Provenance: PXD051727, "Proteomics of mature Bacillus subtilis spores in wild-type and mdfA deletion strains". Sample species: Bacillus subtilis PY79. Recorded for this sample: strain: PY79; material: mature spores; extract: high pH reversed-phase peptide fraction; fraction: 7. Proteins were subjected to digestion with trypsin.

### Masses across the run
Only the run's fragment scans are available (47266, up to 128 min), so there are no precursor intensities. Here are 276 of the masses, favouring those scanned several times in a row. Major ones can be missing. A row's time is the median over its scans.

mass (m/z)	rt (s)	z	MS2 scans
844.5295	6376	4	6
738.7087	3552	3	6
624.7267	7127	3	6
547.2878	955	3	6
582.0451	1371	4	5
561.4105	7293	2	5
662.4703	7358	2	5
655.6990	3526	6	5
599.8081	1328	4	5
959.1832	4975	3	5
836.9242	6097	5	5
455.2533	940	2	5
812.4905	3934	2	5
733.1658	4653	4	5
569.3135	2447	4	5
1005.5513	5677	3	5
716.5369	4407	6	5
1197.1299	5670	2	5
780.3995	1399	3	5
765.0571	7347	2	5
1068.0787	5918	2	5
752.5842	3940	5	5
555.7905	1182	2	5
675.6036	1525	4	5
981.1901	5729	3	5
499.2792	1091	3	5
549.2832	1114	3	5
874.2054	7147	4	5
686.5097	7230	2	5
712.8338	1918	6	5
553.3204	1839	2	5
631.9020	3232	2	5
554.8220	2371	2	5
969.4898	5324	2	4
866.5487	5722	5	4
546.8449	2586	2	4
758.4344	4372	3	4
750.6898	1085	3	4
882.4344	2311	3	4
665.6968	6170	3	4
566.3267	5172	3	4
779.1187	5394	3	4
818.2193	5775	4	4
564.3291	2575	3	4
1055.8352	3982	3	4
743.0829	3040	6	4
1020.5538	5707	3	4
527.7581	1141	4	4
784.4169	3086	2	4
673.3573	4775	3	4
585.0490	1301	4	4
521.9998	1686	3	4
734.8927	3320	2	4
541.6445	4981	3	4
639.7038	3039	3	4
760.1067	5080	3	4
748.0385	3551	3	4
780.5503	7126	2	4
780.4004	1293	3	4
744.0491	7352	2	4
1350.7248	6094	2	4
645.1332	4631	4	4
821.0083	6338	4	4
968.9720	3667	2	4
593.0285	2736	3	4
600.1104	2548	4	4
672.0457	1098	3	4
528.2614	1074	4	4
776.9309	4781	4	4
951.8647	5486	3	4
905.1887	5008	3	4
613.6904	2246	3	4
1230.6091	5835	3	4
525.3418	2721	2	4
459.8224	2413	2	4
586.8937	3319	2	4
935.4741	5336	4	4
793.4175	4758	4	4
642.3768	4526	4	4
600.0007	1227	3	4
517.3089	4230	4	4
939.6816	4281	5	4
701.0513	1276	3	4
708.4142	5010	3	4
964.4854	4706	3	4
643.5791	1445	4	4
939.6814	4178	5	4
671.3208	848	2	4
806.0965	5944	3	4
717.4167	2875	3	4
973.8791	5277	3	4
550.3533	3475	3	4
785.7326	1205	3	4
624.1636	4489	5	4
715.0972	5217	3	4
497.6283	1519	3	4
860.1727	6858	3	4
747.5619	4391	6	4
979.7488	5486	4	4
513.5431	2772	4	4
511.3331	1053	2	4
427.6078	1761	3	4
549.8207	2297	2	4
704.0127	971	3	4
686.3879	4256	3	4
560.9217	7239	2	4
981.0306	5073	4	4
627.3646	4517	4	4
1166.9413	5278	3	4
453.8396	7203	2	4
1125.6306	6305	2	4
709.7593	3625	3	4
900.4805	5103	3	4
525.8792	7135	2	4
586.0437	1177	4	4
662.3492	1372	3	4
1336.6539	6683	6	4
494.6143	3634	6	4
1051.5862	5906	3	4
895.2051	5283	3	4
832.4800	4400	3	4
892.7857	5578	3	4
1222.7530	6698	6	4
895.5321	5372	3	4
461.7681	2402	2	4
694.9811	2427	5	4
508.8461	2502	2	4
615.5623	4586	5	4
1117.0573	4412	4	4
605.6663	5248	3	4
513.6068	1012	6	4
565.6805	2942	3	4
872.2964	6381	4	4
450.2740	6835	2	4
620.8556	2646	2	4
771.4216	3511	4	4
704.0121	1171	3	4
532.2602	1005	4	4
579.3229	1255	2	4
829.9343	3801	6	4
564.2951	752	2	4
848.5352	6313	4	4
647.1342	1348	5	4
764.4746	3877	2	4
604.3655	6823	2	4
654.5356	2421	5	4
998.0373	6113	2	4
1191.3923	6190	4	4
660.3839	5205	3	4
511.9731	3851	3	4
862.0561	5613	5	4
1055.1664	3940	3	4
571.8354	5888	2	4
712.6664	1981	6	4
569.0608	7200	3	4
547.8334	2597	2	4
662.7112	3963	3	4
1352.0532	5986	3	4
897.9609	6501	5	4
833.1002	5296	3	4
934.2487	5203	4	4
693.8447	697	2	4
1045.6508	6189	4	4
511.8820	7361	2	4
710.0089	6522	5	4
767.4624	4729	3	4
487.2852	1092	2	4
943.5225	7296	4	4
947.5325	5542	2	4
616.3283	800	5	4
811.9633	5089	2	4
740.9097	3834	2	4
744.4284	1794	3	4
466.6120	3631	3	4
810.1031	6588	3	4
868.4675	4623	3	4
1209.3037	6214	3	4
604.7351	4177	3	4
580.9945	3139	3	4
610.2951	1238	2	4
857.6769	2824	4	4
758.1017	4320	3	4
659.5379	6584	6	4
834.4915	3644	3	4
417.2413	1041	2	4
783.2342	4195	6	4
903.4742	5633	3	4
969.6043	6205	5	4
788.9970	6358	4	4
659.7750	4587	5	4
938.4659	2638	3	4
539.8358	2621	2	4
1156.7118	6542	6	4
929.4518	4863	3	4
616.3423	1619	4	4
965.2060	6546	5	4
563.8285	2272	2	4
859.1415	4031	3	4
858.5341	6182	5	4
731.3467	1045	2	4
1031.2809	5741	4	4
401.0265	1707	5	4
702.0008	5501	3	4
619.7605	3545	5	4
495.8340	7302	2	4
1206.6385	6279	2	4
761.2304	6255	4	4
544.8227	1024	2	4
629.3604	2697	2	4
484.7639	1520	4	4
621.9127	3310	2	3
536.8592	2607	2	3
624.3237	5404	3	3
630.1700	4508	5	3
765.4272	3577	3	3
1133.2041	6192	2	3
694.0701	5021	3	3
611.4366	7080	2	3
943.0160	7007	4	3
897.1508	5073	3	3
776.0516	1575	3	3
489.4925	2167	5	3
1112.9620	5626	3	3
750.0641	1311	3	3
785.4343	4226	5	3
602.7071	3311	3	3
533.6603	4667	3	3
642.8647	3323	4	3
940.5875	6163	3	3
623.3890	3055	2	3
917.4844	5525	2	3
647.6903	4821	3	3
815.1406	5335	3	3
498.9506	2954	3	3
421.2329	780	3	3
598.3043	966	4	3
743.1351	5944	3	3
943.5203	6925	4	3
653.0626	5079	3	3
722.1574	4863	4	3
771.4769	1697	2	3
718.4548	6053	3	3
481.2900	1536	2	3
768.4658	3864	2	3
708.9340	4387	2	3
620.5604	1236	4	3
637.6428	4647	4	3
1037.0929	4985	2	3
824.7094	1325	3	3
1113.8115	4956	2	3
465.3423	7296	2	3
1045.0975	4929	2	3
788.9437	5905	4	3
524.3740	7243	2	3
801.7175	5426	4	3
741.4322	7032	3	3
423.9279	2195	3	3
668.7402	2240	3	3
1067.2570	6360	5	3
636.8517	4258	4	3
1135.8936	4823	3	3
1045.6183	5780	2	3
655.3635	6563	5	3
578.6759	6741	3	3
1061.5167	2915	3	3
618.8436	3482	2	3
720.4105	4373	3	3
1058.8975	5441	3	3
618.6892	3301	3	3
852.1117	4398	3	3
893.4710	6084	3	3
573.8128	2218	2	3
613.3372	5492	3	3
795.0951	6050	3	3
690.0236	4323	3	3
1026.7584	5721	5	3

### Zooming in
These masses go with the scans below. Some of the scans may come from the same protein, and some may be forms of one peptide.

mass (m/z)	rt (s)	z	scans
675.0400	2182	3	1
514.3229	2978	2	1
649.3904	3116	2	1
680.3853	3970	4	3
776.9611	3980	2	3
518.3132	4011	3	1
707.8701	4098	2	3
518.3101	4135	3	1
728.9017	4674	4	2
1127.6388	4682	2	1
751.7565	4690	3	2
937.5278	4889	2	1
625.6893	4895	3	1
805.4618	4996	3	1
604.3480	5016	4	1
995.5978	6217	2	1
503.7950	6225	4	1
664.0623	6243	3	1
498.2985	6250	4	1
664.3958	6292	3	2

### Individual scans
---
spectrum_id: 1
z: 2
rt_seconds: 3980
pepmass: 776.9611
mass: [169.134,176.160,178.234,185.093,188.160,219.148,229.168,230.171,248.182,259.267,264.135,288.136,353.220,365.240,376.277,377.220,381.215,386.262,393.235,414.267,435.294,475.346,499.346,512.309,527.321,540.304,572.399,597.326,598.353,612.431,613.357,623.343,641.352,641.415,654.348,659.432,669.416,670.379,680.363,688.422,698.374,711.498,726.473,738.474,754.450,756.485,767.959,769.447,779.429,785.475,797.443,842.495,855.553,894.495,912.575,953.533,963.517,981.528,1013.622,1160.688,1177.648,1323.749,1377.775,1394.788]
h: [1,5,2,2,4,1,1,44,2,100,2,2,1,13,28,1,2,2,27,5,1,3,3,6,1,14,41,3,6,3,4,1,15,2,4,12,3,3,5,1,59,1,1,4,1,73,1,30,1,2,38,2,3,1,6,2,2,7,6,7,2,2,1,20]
Top candidate: [TMT6plex]-YFTGVPSPVK[TMT6plex]
Chance of being right: 0.99
Other contenders: none close
Source protein: Isocitrate dehydrogenase [NADP] (icd, P39126)
Assignments: int(PS) = 185.093, cleaved tag = 230.171, a(1) = 365.240, y(1) = 376.277, int(VPSP) = 381.215, b(1) = 393.235, y(2) = 475.346, a(2) = 512.309, b(2) = 540.304, y(3) = 572.399, a(3) = 613.357, b(3)-H2O = 623.343, b(3) = 641.352, y(4)-H2O = 641.415, y(4) = 659.432, a(4) = 670.379, b(4)-H2O = 680.363, b(4) = 698.374, y(5)-H2O = 738.474, y(5) = 756.485, precursor-H2O(2+) = 767.959, a(5) = 769.447, b(5)-H2O = 779.429, b(5) = 797.443, y(6) = 855.553, b(6) = 894.495, y(7) = 912.575, a(7) = 953.533, b(7)-H2O = 963.517, b(7) = 981.528, y(8) = 1013.622, y(9) = 1160.688, b(9) = 1177.648

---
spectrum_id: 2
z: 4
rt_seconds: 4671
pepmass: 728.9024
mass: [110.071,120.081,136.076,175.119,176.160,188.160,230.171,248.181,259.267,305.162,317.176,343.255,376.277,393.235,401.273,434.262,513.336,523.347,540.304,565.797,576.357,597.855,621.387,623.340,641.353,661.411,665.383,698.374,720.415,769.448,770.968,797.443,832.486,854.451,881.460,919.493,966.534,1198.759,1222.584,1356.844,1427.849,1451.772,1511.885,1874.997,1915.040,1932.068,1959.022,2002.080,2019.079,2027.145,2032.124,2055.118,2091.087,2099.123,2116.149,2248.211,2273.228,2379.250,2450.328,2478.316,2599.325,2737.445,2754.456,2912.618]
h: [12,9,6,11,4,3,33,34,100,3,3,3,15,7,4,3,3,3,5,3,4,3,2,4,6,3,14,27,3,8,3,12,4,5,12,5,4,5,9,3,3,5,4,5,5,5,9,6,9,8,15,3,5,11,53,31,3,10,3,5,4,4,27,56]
Compared with scan 1, this peptide measures about 1359.67 Da heavier. Recurring here: scan 1's b(1), b(2), b(3), b(4) and b(5). Moved by the same mass: that scan's y(3) to 1932.068 (y(14) here), y(5) to 2116.149 (y(16) here).
Top candidate: [TMT6plex]-YFTGVPSPVK[TMT6plex]RPEDTDMVIFR
Chance of being right: 0.99
Other contenders: none close
Source protein: Isocitrate dehydrogenase [NADP] (icd, P39126)
Assignments: immonium F = 120.081, immonium Y = 136.076, y(1) = 175.119, cleaved tag = 230.171, y(2)-NH3 = 305.162, b(1) = 393.235, b(2) = 540.304, b(3)-H2O = 623.340, b(3) = 641.353, y(5) = 665.383, b(4) = 698.374, a(5) = 769.448, b(5) = 797.443, y(7) = 881.460, y(14)(2+) = 966.534, y(10) = 1222.584, y(14)-NH3 = 1915.040, y(14) = 1932.068, y(15)-NH3 = 2002.080, b(14) = 2032.124, y(16)-NH3 = 2099.123, y(16) = 2116.149, b(16) = 2248.211, b(17) = 2379.250, a(18) = 2450.328, b(18) = 2478.316

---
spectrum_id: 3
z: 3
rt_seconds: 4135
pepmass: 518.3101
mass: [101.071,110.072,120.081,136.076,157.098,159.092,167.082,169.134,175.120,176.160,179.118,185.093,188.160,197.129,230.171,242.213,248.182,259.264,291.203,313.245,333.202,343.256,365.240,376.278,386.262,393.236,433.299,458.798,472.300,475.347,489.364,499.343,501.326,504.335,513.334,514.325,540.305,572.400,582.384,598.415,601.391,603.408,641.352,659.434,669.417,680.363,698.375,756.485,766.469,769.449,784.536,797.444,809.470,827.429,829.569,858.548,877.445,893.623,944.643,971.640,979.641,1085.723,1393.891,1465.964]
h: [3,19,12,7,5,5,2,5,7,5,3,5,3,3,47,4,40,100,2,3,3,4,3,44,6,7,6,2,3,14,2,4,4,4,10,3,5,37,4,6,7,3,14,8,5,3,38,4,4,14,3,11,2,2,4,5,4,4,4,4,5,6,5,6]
The same neutral mass as scan 1, in a different charge state, but 3 min later. Recurring here: scan 1's b(3), b(4), b(5), y(1), y(2), y(3), y(4) and y(5).
Top candidate: [TMT6plex]-YFTGVPSPVK[TMT6plex]
Chance of being right: 0.99
Other contenders: none close
Source protein: Isocitrate dehydrogenase [NADP] (icd, P39126)
Assignments: immonium F = 120.081, immonium Y = 136.076, cleaved tag = 230.171, a(1) = 365.240, y(1) = 376.278, b(1) = 393.236, y(2) = 475.347, b(2) = 540.305, y(3) = 572.400, b(3) = 641.352, y(4) = 659.434, b(4)-H2O = 680.363, b(4) = 698.375, y(5) = 756.485, a(5) = 769.449, b(5) = 797.444

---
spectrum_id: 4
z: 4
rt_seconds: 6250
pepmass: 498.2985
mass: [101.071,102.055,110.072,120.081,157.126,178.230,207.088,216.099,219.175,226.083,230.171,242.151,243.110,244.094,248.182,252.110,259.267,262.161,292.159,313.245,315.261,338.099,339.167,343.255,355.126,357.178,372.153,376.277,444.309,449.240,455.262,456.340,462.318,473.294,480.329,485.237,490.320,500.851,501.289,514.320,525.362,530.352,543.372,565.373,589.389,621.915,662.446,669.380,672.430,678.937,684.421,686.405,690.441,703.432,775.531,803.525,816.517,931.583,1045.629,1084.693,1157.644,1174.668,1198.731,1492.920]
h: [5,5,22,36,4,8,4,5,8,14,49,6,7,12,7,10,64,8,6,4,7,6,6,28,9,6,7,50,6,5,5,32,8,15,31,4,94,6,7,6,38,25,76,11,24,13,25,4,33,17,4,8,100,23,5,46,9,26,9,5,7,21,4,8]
Top candidate: [TMT6plex]-LISFLQNELNVNK[TMT6plex]
Chance of being right: 0.99
Other contenders: none close
Source protein: Isocitrate dehydrogenase [NADP] (icd, P39126)
Assignments: immonium Q = 101.071, immonium E = 102.055, immonium F = 120.081, int(NE-CO) = 216.099, int(NE-H2O) = 226.083, cleaved tag = 230.171, int(LQ) = 242.151, int(QN) = 243.110, int(NE) = 244.094, a(1) = 315.261, int(NEL-H2O) = 339.167, b(1) = 343.255, int(NEL) = 357.178, int(QNE) = 372.153, y(1) = 376.277, b(2) = 456.340, y(2)-NH3 = 473.294, int(LQNE) = 485.237, y(2) = 490.320, b(3)-H2O = 525.362, b(3) = 543.372, y(3) = 589.389, a(4) = 662.446, b(4)-H2O = 672.430, y(4)-NH3 = 686.405, b(4) = 690.441, y(4) = 703.432, a(5) = 775.531, b(5) = 803.525, y(5) = 816.517, b(6) = 931.583, b(7) = 1045.629, b(8)-NH3 = 1157.644, b(8) = 1174.668

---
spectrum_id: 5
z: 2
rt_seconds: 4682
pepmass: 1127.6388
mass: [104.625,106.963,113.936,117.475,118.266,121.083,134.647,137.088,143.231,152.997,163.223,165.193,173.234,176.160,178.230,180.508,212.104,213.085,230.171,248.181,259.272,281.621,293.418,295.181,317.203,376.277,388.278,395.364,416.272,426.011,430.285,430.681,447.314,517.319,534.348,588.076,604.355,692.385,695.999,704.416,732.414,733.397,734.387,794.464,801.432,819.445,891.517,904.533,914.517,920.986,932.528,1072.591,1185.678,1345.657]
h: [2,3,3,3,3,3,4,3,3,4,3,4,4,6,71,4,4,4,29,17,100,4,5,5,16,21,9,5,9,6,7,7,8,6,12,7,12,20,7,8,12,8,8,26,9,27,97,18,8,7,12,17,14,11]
Top candidate: [TMT6plex]-SVTSQSIM[Oxidation]GLLPPYSAK[TMT6plex] isolated at M+1
Chance of being right: 0.99
Other contenders: none close
Source protein: Dipeptide transport ATP-binding protein DppD (dppD, P26905)
Assignments: cleaved tag = 230.171, b(1) = 317.203, y(1) = 376.277, a(2) = 388.278, b(2) = 416.272, y(2)-NH3 = 430.285, y(2) = 447.314, b(3) = 517.319, y(3) = 534.348, b(4) = 604.355, a(5) = 704.416, b(5) = 732.414, y(5) = 794.464, b(6)-H2O = 801.432, b(6) = 819.445, y(6) = 891.517, a(7) = 904.533, b(7)-H2O = 914.517, b(7) = 932.528, b(9)-CH4SO = 1072.591, b(10)-CH4SO = 1185.678

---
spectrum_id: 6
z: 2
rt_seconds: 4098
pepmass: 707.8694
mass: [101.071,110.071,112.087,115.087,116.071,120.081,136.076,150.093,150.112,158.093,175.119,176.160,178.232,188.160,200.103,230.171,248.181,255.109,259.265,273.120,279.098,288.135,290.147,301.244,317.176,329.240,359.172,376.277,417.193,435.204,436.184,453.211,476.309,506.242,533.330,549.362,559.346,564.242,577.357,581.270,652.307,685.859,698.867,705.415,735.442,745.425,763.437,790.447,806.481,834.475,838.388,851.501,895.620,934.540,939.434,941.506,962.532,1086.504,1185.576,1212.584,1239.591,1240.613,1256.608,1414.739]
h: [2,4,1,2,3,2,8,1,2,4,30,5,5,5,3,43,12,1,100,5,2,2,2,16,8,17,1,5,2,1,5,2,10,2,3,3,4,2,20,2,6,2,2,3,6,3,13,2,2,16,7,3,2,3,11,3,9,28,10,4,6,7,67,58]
Top candidate: [TMT6plex]-VFTWAQYDR
Chance of being right: 0.99
Other contenders: none close
Source protein: Isocitrate dehydrogenase [NADP] (icd, P39126)
Assignments: immonium Q = 101.071, immonium R-NH3 = 112.087, immonium F = 120.081, immonium Y = 136.076, y(1)-NH3 = 158.093, y(1) = 175.119, cleaved tag = 230.171, y(2)-NH3 = 273.120, y(2) = 290.147, a(1) = 301.244, b(1) = 329.240, int(TWA) = 359.172, y(3)-H2O = 435.204, y(3)-NH3 = 436.184, y(3) = 453.211, b(2) = 476.309, int(FTWA) = 506.242, a(3) = 549.362, b(3)-H2O = 559.346, y(4)-NH3 = 564.242, b(3) = 577.357, y(4) = 581.270, y(5) = 652.307, precursor-H2O(2+) = 698.867, a(4) = 735.442, b(4)-H2O = 745.425, b(4) = 763.437, a(5) = 806.481, b(5) = 834.475, y(6) = 838.388, a(6) = 934.540, y(7) = 939.434, b(6) = 962.532, y(8) = 1086.504, b(8) = 1240.613, precursor = 1414.739

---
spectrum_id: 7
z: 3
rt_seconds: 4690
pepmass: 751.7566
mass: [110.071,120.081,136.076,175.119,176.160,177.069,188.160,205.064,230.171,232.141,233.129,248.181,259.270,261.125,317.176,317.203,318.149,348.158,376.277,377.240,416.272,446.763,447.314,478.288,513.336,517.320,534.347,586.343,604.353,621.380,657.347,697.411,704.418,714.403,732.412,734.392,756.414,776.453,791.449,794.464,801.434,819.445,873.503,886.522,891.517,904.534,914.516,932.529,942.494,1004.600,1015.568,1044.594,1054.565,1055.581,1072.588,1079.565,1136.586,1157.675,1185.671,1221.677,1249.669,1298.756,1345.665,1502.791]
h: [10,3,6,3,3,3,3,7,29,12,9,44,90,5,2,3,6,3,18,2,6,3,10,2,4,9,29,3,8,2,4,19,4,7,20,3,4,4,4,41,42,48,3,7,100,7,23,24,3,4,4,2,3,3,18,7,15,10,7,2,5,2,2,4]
Top candidate: [TMT6plex]-SVTSQSIM[Oxidation]GLLPPYSAK[TMT6plex]
Chance of being right: 0.99
Other contenders: none close
Source protein: Dipeptide transport ATP-binding protein DppD (dppD, P26905)
Assignments: immonium Y = 136.076, int(M[Oxidation]G-CO) = 177.069, int(M[Oxidation]G) = 205.064, cleaved tag = 230.171, int(PY-CO) = 233.129, int(PY) = 261.125, b(1) = 317.203, int(IM[Oxidation]G) = 318.149, int(SIM[Oxidation]) = 348.158, y(1) = 376.277, b(2) = 416.272, y(2) = 447.314, b(3) = 517.320, y(3) = 534.347, b(4)-H2O = 586.343, b(4) = 604.353, y(4) = 697.411, a(5) = 704.418, b(5)-H2O = 714.403, b(5) = 732.412, y(5)-H2O = 776.453, a(6) = 791.449, y(5) = 794.464, b(6)-H2O = 801.434, b(6) = 819.445, y(6)-H2O = 873.503, y(6) = 891.517, a(7) = 904.534, b(7)-H2O = 914.516, b(7) = 932.529, y(7) = 1004.600, b(8)-CH4SO = 1015.568, b(9)-CH4SO = 1072.588, b(8) = 1079.565, b(9) = 1136.586, y(9)-NH3 = 1157.675, b(10)-CH4SO = 1185.671, a(10) = 1221.677, b(10) = 1249.669, b(11)-CH4SO = 1298.756

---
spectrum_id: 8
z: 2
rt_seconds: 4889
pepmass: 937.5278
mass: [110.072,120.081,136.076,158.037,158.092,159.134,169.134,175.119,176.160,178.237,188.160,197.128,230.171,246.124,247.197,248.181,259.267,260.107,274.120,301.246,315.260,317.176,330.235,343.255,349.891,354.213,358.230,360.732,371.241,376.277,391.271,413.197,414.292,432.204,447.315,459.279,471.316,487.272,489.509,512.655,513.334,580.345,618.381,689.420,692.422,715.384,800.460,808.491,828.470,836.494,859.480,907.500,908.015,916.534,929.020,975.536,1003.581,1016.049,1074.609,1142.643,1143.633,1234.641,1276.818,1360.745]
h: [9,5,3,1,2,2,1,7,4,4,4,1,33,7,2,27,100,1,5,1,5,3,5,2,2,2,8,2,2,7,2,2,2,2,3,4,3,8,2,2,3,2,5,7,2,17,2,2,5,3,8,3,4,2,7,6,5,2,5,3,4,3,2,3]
Top candidate: [TMT6plex]-QELDLFVC[Carbamidomethyl]LRPVR
Chance of being right: 0.99
Other contenders: none close
Source protein: Isocitrate dehydrogenase [NADP] (icd, P39126)
Assignments: immonium F = 120.081, y(1)-NH3 = 158.092, y(1) = 175.119, cleaved tag = 230.171, a(1) = 330.235, y(3)-NH3 = 354.213, b(1) = 358.230, y(3) = 371.241, a(2) = 459.279, b(2) = 487.272, y(9)(2+) = 580.345, b(4) = 715.384, y(6) = 800.460, b(5) = 828.470, precursor-NH3(2+) = 929.020, b(6) = 975.536, b(7) = 1074.609, y(9)-NH3 = 1142.643, b(8) = 1234.641

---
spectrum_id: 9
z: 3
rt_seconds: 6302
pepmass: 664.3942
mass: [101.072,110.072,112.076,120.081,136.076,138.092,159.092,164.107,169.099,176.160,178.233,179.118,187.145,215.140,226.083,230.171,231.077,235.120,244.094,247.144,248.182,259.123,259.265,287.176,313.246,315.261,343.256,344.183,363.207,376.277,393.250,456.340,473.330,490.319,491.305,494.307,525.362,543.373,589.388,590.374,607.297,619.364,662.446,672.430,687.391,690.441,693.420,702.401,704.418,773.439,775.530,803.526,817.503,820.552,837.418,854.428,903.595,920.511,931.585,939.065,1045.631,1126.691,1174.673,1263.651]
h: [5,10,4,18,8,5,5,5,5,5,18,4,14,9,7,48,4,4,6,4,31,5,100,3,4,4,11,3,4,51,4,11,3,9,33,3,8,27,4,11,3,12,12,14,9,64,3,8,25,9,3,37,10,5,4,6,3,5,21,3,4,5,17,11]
Against scan 4, the neutral mass is about 1.00 Da heavier. Recurring here: scan 4's b(2), b(3), b(4), b(5), b(6), b(7), b(8) and y(1). Moved by the same mass: that scan's y(2) to 491.305, y(3) to 590.374, y(4) to 704.418, y(5) to 817.503.
Top candidate: [TMT6plex]-LISFLQNELNVN[Deamidated]K[TMT6plex]
Chance of being right: 0.95
Other contenders: none close
Source protein: Isocitrate dehydrogenase [NADP] (icd, P39126)
Assignments: immonium Q = 101.072, immonium F = 120.081, int(NE-H2O) = 226.083, cleaved tag = 230.171, int(NE) = 244.094, y(3)-NH3(2+) = 287.176, a(1) = 315.261, b(1) = 343.256, y(1) = 376.277, b(2) = 456.340, y(2) = 491.305, b(3)-H2O = 525.362, b(3) = 543.373, y(3) = 590.374, a(4) = 662.446, b(4)-H2O = 672.430, y(4)-NH3 = 687.391, b(4) = 690.441, y(4) = 704.418, a(5) = 775.530, b(5) = 803.526, y(5) = 817.503, a(6) = 903.595, b(6) = 931.585, b(7) = 1045.631, b(8) = 1174.673

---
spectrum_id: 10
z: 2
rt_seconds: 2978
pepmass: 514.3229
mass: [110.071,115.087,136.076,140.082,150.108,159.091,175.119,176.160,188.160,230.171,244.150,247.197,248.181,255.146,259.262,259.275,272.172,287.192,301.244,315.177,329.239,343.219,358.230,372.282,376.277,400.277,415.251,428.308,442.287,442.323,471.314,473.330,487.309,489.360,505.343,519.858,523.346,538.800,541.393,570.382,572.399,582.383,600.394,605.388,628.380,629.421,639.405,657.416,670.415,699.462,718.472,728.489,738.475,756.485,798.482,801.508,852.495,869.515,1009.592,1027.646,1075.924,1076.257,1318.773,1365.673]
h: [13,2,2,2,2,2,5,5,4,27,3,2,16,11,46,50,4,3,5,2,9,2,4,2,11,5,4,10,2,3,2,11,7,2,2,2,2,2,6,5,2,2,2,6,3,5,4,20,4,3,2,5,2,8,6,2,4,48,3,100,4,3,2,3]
Top candidate: [TMT6plex]-GLLGSVPR
Chance of being right: 0.90
Other contenders: none close
Source protein: Dipeptide transport ATP-binding protein DppD (dppD, P26905)
Assignments: y(1) = 175.119, cleaved tag = 230.171, y(2)-NH3 = 255.146, y(2) = 272.172, b(1) = 287.192, a(2) = 372.282, b(2) = 400.277, b(4) = 570.382, y(6) = 628.380, a(5) = 629.421, b(5)-H2O = 639.405, b(5) = 657.416, a(6) = 728.489, b(6)-H2O = 738.475, b(6) = 756.485, precursor = 1027.646

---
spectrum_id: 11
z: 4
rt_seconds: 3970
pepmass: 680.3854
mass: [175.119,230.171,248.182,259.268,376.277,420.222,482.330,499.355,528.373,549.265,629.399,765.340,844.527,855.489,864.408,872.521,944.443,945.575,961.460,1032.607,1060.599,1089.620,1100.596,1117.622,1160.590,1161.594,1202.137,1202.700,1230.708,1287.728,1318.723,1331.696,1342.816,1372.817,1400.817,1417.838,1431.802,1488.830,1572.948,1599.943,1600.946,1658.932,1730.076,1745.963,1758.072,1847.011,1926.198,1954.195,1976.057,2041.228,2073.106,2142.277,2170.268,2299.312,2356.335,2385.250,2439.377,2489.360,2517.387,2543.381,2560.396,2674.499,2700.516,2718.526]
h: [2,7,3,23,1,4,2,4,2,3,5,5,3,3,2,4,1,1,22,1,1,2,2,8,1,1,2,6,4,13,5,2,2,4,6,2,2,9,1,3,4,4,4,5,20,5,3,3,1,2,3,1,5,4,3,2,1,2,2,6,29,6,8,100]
Top candidate: [TMT6plex]-IRFPETSGIGIK[TMT6plex]PVSEEGTSR
Chance of being right: 0.99
Other contenders: none close
Source protein: Isocitrate dehydrogenase [NADP] (icd, P39126)
Assignments: y(1) = 175.119, cleaved tag = 230.171, y(4) = 420.222, b(2)-NH3 = 482.330, b(2) = 499.355, int(GIK[TMT6plex]) = 528.373, y(5) = 549.265, b(3)-NH3 = 629.399, y(7) = 765.340, a(5) = 844.527, b(5)-NH3 = 855.489, y(8) = 864.408, b(5) = 872.521, y(9)-NH3 = 944.443, y(9) = 961.460, a(7) = 1032.607, b(7) = 1060.599, b(8)-NH3 = 1100.596, b(8) = 1117.622, b(9) = 1230.708, b(10) = 1287.728, y(10) = 1318.723, a(11) = 1372.817, b(11) = 1400.817, y(11) = 1431.802, y(12) = 1488.830, y(14) = 1658.932, a(12) = 1730.076, y(15) = 1745.963, b(12) = 1758.072, y(16) = 1847.011, a(14) = 1926.198, b(14) = 1954.195, y(17) = 1976.057, b(15) = 2041.228, y(18) = 2073.106, a(16) = 2142.277, b(16) = 2170.268, b(17) = 2299.312, b(18) = 2356.335, b(19)-H2O = 2439.377, precursor = 2718.526

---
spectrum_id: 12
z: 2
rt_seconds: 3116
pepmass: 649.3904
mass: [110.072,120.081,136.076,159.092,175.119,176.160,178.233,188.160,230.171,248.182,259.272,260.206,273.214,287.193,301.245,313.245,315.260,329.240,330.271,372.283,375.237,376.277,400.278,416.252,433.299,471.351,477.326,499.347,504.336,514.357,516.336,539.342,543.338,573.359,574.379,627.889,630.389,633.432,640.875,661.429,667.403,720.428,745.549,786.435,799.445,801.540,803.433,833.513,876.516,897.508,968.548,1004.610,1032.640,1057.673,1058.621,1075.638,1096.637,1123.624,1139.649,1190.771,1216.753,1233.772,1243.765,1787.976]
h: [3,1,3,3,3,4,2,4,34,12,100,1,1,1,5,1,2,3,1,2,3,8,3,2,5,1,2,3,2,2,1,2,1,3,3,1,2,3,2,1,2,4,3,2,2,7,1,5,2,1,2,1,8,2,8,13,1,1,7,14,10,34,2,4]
Top candidate: [TMT6plex]-VAVMYAGK[TMT6plex] isolated at M+1
Chance of being right: 0.90
Other contenders: none close
Source protein: Dipeptide transport ATP-binding protein DppD (dppD, P26905)
Assignments: immonium Y = 136.076, cleaved tag = 230.171, a(1) = 301.245, b(1) = 329.240, a(2) = 372.283, y(1) = 376.277, b(2) = 400.278, y(2) = 433.299, a(3) = 471.351, b(3) = 499.347, y(3) = 504.336, b(4) = 630.389, y(4) = 667.403, y(6) = 897.508, y(7) = 968.548

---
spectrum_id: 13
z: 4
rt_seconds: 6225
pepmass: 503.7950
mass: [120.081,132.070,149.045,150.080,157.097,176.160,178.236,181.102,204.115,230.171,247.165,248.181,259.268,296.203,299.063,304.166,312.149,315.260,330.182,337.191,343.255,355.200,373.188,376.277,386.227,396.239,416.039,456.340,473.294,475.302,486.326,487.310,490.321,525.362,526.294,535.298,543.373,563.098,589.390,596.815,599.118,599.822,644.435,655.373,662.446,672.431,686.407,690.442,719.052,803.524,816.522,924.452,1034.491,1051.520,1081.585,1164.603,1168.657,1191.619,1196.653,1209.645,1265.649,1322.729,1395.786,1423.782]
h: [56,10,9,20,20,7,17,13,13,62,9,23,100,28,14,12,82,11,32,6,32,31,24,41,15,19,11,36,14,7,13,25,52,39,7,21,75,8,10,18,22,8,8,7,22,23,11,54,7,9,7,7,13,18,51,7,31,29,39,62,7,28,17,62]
Against scan 4, the neutral mass is about 21.99 Da heavier. Shared peaks include that scan's b(2), b(3), b(4), b(5), y(1), y(2), y(3) and y(5). Moved by the same mass: scan 4's b(8) to 1196.653.
Top candidate: [TMT6plex]-LISFLQNELNVNK[TMT6plex] and a sodium ion in place of a proton (+21.982 Da), position not fixed by the fragments
Chance of being right: 0.90
Other contenders: none close
Source protein: Isocitrate dehydrogenase [NADP] (icd, P39126)
Assignments: immonium F = 120.081, cleaved tag = 230.171, a(1) = 315.260, b(1) = 343.255, y(1) = 376.277, b(2) = 456.340, y(2)-NH3 = 473.294, y(2) = 490.321, b(3)-H2O = 525.362, b(3) = 543.373, y(3) = 589.390, y(8)-NH3(2+) = 596.815, a(4) = 662.446, b(4)-H2O = 672.431, y(4)-NH3 = 686.407, b(4) = 690.442, b(5) = 803.524, y(5) = 816.522, y(7) = 1081.585, a(8) = 1168.657, b(8) = 1196.653, y(8) = 1209.645, y(9) = 1322.729, a(10) = 1395.786, b(10) = 1423.782

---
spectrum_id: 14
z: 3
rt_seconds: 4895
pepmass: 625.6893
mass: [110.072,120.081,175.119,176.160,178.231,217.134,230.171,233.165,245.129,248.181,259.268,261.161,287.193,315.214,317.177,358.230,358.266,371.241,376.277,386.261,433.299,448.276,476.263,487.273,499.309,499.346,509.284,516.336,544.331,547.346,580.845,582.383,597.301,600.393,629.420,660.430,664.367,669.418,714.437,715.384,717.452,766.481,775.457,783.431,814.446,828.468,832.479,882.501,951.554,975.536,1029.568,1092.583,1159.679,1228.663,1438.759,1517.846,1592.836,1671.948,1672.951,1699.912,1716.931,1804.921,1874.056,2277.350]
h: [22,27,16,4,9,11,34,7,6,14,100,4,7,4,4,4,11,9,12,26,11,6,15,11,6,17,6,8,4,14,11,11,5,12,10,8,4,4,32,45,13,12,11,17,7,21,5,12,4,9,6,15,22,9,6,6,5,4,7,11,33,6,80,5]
Top candidate: [TMT6plex]-QELDLFVC[Carbamidomethyl]LRPVR isolated at M+1
Chance of being right: 0.99
Other contenders: none close
Source protein: Isocitrate dehydrogenase [NADP] (icd, P39126)
Assignments: immonium F = 120.081, y(1) = 175.119, cleaved tag = 230.171, b(1) = 358.230, y(3) = 371.241, b(2) = 487.273, b(4) = 715.384, y(6)-NH3 = 783.431, b(5) = 828.468, y(7)-NH3 = 882.501, b(6) = 975.536, y(8)-NH3 = 1029.568, y(9) = 1159.679, precursor = 1874.056

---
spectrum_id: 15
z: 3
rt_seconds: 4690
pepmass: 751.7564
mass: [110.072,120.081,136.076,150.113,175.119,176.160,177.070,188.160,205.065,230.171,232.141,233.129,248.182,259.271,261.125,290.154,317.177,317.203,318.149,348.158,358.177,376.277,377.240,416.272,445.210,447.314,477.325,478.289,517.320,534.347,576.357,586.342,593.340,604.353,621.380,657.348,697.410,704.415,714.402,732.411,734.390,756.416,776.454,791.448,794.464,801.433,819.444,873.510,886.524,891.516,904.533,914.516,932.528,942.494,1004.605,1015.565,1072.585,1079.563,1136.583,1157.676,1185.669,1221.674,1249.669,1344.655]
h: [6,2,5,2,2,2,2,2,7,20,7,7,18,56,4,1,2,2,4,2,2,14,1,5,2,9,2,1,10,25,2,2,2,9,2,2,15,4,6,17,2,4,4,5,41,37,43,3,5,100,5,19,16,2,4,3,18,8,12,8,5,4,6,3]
Same precursor as scan 7 and at about the same time. The peaks in common include that scan's b(10), y(1), y(2), y(3), y(4), y(5), y(6) and y(7).
Top candidate: [TMT6plex]-SVTSQSIM[Oxidation]GLLPPYSAK[TMT6plex]
Chance of being right: 0.99
Other contenders: none close
Source protein: Dipeptide transport ATP-binding protein DppD (dppD, P26905)
Assignments: immonium Y = 136.076, int(M[Oxidation]G-CO) = 177.070, int(M[Oxidation]G) = 205.065, cleaved tag = 230.171, int(PY-CO) = 233.129, int(PY) = 261.125, b(1) = 317.203, int(IM[Oxidation]G) = 318.149, int(SIM[Oxidation]) = 348.158, int(PPY) = 358.177, y(1) = 376.277, b(2) = 416.272, int(PPYS) = 445.210, y(2) = 447.314, b(3) = 517.320, y(3) = 534.347, a(4) = 576.357, b(4)-H2O = 586.342, b(4) = 604.353, y(4) = 697.410, a(5) = 704.415, b(5)-H2O = 714.402, b(5) = 732.411, y(5)-H2O = 776.454, a(6) = 791.448, y(5) = 794.464, b(6)-H2O = 801.433, b(6) = 819.444, y(6)-H2O = 873.510, y(6) = 891.516, a(7) = 904.533, b(7)-H2O = 914.516, b(7) = 932.528, y(7) = 1004.605, b(8)-CH4SO = 1015.565, b(9)-CH4SO = 1072.585, b(8) = 1079.563, b(9) = 1136.583, y(9)-NH3 = 1157.676, b(10)-CH4SO = 1185.669, a(10) = 1221.674, b(10) = 1249.669

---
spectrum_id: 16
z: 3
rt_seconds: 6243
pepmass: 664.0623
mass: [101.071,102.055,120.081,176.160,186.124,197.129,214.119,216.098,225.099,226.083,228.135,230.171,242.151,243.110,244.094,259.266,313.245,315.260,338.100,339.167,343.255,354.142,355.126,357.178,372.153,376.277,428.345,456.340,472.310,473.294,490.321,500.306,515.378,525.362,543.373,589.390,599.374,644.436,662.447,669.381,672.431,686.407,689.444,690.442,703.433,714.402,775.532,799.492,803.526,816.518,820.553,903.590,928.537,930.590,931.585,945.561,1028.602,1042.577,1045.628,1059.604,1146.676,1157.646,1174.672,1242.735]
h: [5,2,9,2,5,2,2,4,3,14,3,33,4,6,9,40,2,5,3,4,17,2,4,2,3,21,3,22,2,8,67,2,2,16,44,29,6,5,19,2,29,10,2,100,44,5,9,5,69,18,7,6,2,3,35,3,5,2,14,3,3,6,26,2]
The same neutral mass as scan 4, at another charge and at about the same time. The peaks in common include scan 4's b(6), b(7), b(8), y(1), y(2), y(3), y(4) and y(5).
Top candidate: [TMT6plex]-LISFLQNELNVNK[TMT6plex]
Chance of being right: 0.99
Other contenders: none close
Source protein: Isocitrate dehydrogenase [NADP] (icd, P39126)
Assignments: immonium Q = 101.071, immonium E = 102.055, immonium F = 120.081, int(NV-CO) = 186.124, int(NV) = 214.119, int(NE-CO) = 216.098, int(NE-H2O) = 226.083, int(LN) = 228.135, cleaved tag = 230.171, int(LQ) = 242.151, int(QN) = 243.110, int(NE) = 244.094, a(1) = 315.260, int(NEL-H2O) = 339.167, b(1) = 343.255, int(QNE-H2O) = 354.142, int(NEL) = 357.178, int(QNE) = 372.153, y(1) = 376.277, a(2) = 428.345, b(2) = 456.340, y(2)-H2O = 472.310, y(2)-NH3 = 473.294, y(2) = 490.321, a(3) = 515.378, b(3)-H2O = 525.362, b(3) = 543.373, y(3) = 589.390, a(4) = 662.447, b(4)-H2O = 672.431, y(4)-NH3 = 686.407, b(4) = 690.442, y(4) = 703.433, a(5) = 775.532, y(5)-NH3 = 799.492, b(5) = 803.526, y(5) = 816.518, a(6) = 903.590, y(6)-NH3 = 928.537, b(6) = 931.585, y(6) = 945.561, b(7)-NH3 = 1028.602, y(7)-NH3 = 1042.577, b(7) = 1045.628, y(7) = 1059.604, a(8) = 1146.676, b(8)-NH3 = 1157.646, b(8) = 1174.672

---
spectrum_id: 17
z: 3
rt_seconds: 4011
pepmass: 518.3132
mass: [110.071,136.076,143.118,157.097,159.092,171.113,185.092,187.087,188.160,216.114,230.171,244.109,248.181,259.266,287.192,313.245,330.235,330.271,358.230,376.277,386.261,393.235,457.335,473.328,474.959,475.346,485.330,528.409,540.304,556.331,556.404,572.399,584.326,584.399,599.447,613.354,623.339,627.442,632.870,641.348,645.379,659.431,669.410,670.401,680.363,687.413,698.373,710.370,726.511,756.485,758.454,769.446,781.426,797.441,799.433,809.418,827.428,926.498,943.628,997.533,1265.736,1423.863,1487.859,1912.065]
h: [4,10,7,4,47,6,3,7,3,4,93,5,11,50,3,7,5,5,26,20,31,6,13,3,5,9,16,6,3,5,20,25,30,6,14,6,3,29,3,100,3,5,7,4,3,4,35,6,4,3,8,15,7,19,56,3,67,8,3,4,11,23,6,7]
The same precursor as scan 3, but 2 min earlier. The peaks in common include that scan's b(3), b(4), b(5), y(1), y(2), y(3), y(4) and y(5).
Top candidate: [TMT6plex]-YFTGVPSPVK[TMT6plex]
Chance of being right: 0.90
Other contenders: none close
Source protein: Isocitrate dehydrogenase [NADP] (icd, P39126)
Assignments: immonium Y = 136.076, cleaved tag = 230.171, y(1) = 376.277, b(1) = 393.235, y(2)-H2O = 457.335, y(2) = 475.346, b(2) = 540.304, y(3) = 572.399, a(3) = 613.354, b(3)-H2O = 623.339, b(3) = 641.348, y(4) = 659.431, b(4)-H2O = 680.363, b(4) = 698.373, y(5) = 756.485, a(5) = 769.446, b(5) = 797.441

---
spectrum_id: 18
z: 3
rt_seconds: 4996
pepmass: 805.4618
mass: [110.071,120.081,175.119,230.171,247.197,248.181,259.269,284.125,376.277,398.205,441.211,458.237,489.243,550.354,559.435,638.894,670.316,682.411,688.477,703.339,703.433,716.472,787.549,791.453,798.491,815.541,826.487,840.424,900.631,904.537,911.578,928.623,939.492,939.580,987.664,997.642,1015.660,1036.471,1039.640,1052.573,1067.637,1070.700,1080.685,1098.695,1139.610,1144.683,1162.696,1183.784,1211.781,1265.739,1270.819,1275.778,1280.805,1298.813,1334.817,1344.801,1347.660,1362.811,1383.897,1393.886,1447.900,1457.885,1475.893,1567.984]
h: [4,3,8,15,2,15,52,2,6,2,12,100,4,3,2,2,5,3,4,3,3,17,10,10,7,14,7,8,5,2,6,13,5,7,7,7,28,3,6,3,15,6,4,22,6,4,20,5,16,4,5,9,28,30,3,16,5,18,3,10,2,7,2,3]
Top candidate: [TMT6plex]-K[TMT6plex]EVLSM[Oxidation]LSLVGIPDPGER
Chance of being right: 0.99
Other contenders: none close
Source protein: Dipeptide transport ATP-binding protein DppD (dppD, P26905)
Assignments: y(1) = 175.119, cleaved tag = 230.171, int(PGE) = 284.125, y(4)-NH3 = 441.211, y(4) = 458.237, a(1) = 559.435, y(6) = 670.316, a(2) = 688.477, b(2) = 716.472, a(3) = 787.549, b(3) = 815.541, y(8) = 840.424, a(4) = 900.631, b(4) = 928.623, y(9) = 939.492, a(5) = 987.664, b(5)-H2O = 997.642, b(5) = 1015.660, y(10) = 1052.573, b(6)-CH4SO = 1098.695, y(11) = 1139.610, b(6)-H2O = 1144.683, b(6) = 1162.696, b(7)-CH4SO = 1211.781, b(7) = 1275.778, b(8)-CH4SO = 1298.813, a(8) = 1334.817, b(8)-H2O = 1344.801, b(8) = 1362.811, a(9) = 1447.900, b(9)-H2O = 1457.885, b(9) = 1475.893, b(11)-CH4SO = 1567.984

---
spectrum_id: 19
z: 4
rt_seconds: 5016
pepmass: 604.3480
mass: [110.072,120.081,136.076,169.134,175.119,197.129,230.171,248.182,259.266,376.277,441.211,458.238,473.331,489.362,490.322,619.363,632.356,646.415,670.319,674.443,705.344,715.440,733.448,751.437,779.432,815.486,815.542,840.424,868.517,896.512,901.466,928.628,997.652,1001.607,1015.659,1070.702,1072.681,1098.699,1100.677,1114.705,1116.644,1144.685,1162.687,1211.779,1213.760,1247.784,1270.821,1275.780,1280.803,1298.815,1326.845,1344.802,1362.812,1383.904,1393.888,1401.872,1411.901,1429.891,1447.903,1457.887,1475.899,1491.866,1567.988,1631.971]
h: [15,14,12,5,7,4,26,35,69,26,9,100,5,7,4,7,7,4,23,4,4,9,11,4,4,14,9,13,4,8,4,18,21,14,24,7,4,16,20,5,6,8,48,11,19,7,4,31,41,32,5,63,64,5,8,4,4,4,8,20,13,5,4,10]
The same neutral mass as scan 18, at another charge and at about the same time. Recurring here: scan 18's b(6), b(7), b(8), b(9), y(1), y(4), y(6) and y(8).
Top candidate: [TMT6plex]-K[TMT6plex]EVLSM[Oxidation]LSLVGIPDPGER
Chance of being right: 0.99
Other contenders: none close
Source protein: Dipeptide transport ATP-binding protein DppD (dppD, P26905)
Assignments: y(1) = 175.119, cleaved tag = 230.171, y(4)-NH3 = 441.211, y(4) = 458.238, y(6) = 670.319, b(3) = 815.542, y(8) = 840.424, b(4) = 928.628, b(5)-H2O = 997.652, b(5) = 1015.659, b(6)-CH4SO = 1098.699, b(6)-H2O = 1144.685, b(6) = 1162.687, b(7)-CH4SO = 1211.779, a(7) = 1247.784, b(7) = 1275.780, b(8)-CH4SO = 1298.815, b(8)-H2O = 1344.802, b(8) = 1362.812, b(9)-CH4SO = 1411.901, a(9) = 1447.903, b(9)-H2O = 1457.887, b(9) = 1475.899, b(11)-CH4SO = 1567.988

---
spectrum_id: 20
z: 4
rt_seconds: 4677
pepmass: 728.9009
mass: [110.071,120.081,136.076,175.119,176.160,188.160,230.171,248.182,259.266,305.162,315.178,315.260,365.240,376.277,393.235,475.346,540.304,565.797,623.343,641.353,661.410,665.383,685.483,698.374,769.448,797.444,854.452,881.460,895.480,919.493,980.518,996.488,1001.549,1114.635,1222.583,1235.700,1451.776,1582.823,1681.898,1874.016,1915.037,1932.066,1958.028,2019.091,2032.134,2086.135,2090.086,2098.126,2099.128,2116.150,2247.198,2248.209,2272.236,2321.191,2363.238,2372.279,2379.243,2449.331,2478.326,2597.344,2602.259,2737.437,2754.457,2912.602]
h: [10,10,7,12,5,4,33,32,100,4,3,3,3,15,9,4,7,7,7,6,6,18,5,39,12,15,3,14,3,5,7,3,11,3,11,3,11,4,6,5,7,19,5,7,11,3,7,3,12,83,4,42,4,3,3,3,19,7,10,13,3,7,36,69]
The same precursor as scan 2 and at about the same time. Recurring here: that scan's b(17), b(18), y(1), y(5), y(7), y(10), y(14) and y(16).
Top candidate: [TMT6plex]-YFTGVPSPVK[TMT6plex]RPEDTDMVIFR
Chance of being right: 0.99
Other contenders: none close
Source protein: Isocitrate dehydrogenase [NADP] (icd, P39126)
Assignments: immonium F = 120.081, immonium Y = 136.076, y(1) = 175.119, cleaved tag = 230.171, y(2)-NH3 = 305.162, a(1) = 365.240, b(1) = 393.235, b(2) = 540.304, b(3)-H2O = 623.343, b(3) = 641.353, y(5) = 665.383, b(4) = 698.374, a(5) = 769.448, b(5) = 797.444, y(7) = 881.460, y(8) = 996.488, y(10) = 1222.583, y(14)-NH3 = 1915.037, y(14) = 1932.066, y(15) = 2019.091, b(14) = 2032.134, y(16)-H2O = 2098.126, y(16)-NH3 = 2099.128, y(16) = 2116.150, b(16) = 2248.209, y(18) = 2272.236, b(17) = 2379.243, b(18) = 2478.326, precursor = 2912.602

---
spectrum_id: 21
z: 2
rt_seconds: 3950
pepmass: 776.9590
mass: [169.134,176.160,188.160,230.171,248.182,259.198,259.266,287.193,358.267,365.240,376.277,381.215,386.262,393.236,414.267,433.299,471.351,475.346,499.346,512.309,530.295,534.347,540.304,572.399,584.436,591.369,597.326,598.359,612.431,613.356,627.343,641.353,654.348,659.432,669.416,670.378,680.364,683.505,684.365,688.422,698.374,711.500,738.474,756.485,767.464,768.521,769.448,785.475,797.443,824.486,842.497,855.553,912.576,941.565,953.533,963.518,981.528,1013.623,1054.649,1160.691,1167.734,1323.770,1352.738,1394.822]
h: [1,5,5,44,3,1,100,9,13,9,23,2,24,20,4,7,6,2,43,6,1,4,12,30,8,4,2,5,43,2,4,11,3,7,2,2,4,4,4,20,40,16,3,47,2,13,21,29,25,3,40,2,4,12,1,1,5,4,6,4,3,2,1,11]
Same precursor as scan 1. The peaks in common include that scan's y(2), y(3), y(4), y(5), y(6), y(7), y(8) and y(9).
Top candidate: [TMT6plex]-YFTGVPSPVK[TMT6plex]
Chance of being right: 0.99
Other contenders: none close
Source protein: Isocitrate dehydrogenase [NADP] (icd, P39126)
Assignments: cleaved tag = 230.171, y(1)-H2O = 358.267, a(1) = 365.240, y(1) = 376.277, int(VPSP) = 381.215, b(1) = 393.236, y(2) = 475.346, a(2) = 512.309, b(2) = 540.304, y(3) = 572.399, a(3) = 613.356, b(3) = 641.353, y(4) = 659.432, a(4) = 670.378, b(4)-H2O = 680.364, b(4) = 698.374, y(5)-H2O = 738.474, y(5) = 756.485, a(5) = 769.448, b(5) = 797.443, y(6) = 855.553, y(7) = 912.576, a(7) = 953.533, b(7)-H2O = 963.518, b(7) = 981.528, y(8) = 1013.623, y(9) = 1160.691

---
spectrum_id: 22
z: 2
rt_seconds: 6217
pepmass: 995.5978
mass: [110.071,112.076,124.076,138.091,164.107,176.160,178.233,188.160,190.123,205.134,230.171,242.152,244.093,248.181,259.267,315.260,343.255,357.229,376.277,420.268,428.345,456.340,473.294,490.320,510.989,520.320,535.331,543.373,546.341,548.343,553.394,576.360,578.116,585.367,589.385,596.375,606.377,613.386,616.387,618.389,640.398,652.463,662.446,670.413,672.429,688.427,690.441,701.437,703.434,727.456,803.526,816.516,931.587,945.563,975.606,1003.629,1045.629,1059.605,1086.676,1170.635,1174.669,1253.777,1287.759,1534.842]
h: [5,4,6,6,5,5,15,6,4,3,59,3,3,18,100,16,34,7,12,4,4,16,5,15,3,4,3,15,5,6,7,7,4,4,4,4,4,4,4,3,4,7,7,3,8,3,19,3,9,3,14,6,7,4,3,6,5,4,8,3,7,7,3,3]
The same neutral mass as scan 16, at another charge and at about the same time. Recurring here: that scan's b(8), y(1), y(2), y(3), y(4), y(5), y(6) and y(7).
Top candidate: [TMT6plex]-LISFLQNELNVNK[TMT6plex]
Chance of being right: 0.90
Other contenders: none close
Source protein: Isocitrate dehydrogenase [NADP] (icd, P39126)
Assignments: cleaved tag = 230.171, a(1) = 315.260, b(1) = 343.255, y(1) = 376.277, a(2) = 428.345, b(2) = 456.340, y(2)-NH3 = 473.294, y(2) = 490.320, b(3) = 543.373, y(3) = 589.385, a(4) = 662.446, b(4)-H2O = 672.429, b(4) = 690.441, y(4) = 703.434, b(5) = 803.526, y(5) = 816.516, b(6) = 931.587, y(6) = 945.563, b(7) = 1045.629, y(7) = 1059.605, y(8)-NH3 = 1170.635, b(8) = 1174.669, b(9) = 1287.759, y(11) = 1534.842

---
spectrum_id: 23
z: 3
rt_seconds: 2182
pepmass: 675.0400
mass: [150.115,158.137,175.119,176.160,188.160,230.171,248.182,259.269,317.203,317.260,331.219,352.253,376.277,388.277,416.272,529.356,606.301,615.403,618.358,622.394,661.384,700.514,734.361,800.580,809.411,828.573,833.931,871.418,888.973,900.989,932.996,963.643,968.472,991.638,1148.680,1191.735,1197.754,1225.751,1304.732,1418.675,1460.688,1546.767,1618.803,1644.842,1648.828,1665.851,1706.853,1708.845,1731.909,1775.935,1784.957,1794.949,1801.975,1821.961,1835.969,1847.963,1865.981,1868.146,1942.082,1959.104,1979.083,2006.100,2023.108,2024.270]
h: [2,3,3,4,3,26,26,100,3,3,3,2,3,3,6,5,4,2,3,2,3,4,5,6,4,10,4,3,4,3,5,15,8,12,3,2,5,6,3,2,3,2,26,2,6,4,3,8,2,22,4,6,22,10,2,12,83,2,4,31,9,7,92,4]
Top candidate: [TMT6plex]-LK[TMT6plex]QYPHQFSGGM[Oxidation]R
Chance of being right: 0.30
Other contenders: another sequence or form (0.70)
Source protein: Dipeptide transport ATP-binding protein DppD (dppD, P26905), if the peptide is right
Assignments: y(1) = 175.119, cleaved tag = 230.171, y(6)-CH4SO = 606.301, b(2) = 700.514, y(7)-CH4SO = 734.361, a(3) = 800.580, b(3) = 828.573, y(8)-CH4SO = 871.418, a(4) = 963.643, y(9)-CH4SO = 968.472, b(4) = 991.638, a(6) = 1197.754, b(6) = 1225.751, precursor = 2023.108

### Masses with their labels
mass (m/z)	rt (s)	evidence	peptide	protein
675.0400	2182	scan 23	[TMT6plex]-LK[TMT6plex]QYPHQFSGGM[Oxidation]R (only a guess)	dppD, if the peptide is right
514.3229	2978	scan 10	[TMT6plex]-GLLGSVPR	dppD
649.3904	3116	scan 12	[TMT6plex]-VAVMYAGK[TMT6plex] isolated at M+1	dppD
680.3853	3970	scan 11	[TMT6plex]-IRFPETSGIGIK[TMT6plex]PVSEEGTSR	icd
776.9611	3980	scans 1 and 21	[TMT6plex]-YFTGVPSPVK[TMT6plex]	icd
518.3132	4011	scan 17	[TMT6plex]-YFTGVPSPVK[TMT6plex]	icd
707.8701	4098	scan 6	[TMT6plex]-VFTWAQYDR	icd
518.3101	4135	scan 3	[TMT6plex]-YFTGVPSPVK[TMT6plex]	icd
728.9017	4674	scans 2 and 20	[TMT6plex]-YFTGVPSPVK[TMT6plex]RPEDTDMVIFR	icd
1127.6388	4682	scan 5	[TMT6plex]-SVTSQSIM[Oxidation]GLLPPYSAK[TMT6plex] isolated at M+1	dppD
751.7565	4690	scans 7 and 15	[TMT6plex]-SVTSQSIM[Oxidation]GLLPPYSAK[TMT6plex]	dppD
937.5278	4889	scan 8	[TMT6plex]-QELDLFVC[Carbamidomethyl]LRPVR	icd
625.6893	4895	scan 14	[TMT6plex]-QELDLFVC[Carbamidomethyl]LRPVR isolated at M+1	icd
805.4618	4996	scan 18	[TMT6plex]-K[TMT6plex]EVLSM[Oxidation]LSLVGIPDPGER	dppD
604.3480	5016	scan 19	[TMT6plex]-K[TMT6plex]EVLSM[Oxidation]LSLVGIPDPGER	dppD
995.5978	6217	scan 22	[TMT6plex]-LISFLQNELNVNK[TMT6plex]	icd
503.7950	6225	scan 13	[TMT6plex]-LISFLQNELNVNK[TMT6plex], carrying a sodium ion in place of a proton (+21.982 Da) at an undetermined site	icd
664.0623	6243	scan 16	[TMT6plex]-LISFLQNELNVNK[TMT6plex]	icd
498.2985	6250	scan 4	[TMT6plex]-LISFLQNELNVNK[TMT6plex]	icd
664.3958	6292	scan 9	[TMT6plex]-LISFLQNELNVN[Deamidated]K[TMT6plex]	icd

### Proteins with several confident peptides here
- Scans 1, 2, 3, 4, 6, 8, 9, 11, 13, 14, 16, 17, 20, 21 and 22: 6 peptides of Isocitrate dehydrogenase [NADP] (icd, P39126). These scans cover residues 111-144, 166-199 and 248-256 of its 423 residues.
- Scans 5, 7, 10, 12, 15, 18 and 19: 4 peptides of Dipeptide transport ATP-binding protein DppD (dppD, P26905). These scans cover residues 48-64, 131-148, 226-233 and 254-261 of its 335 residues. Scan 23 may belong here too.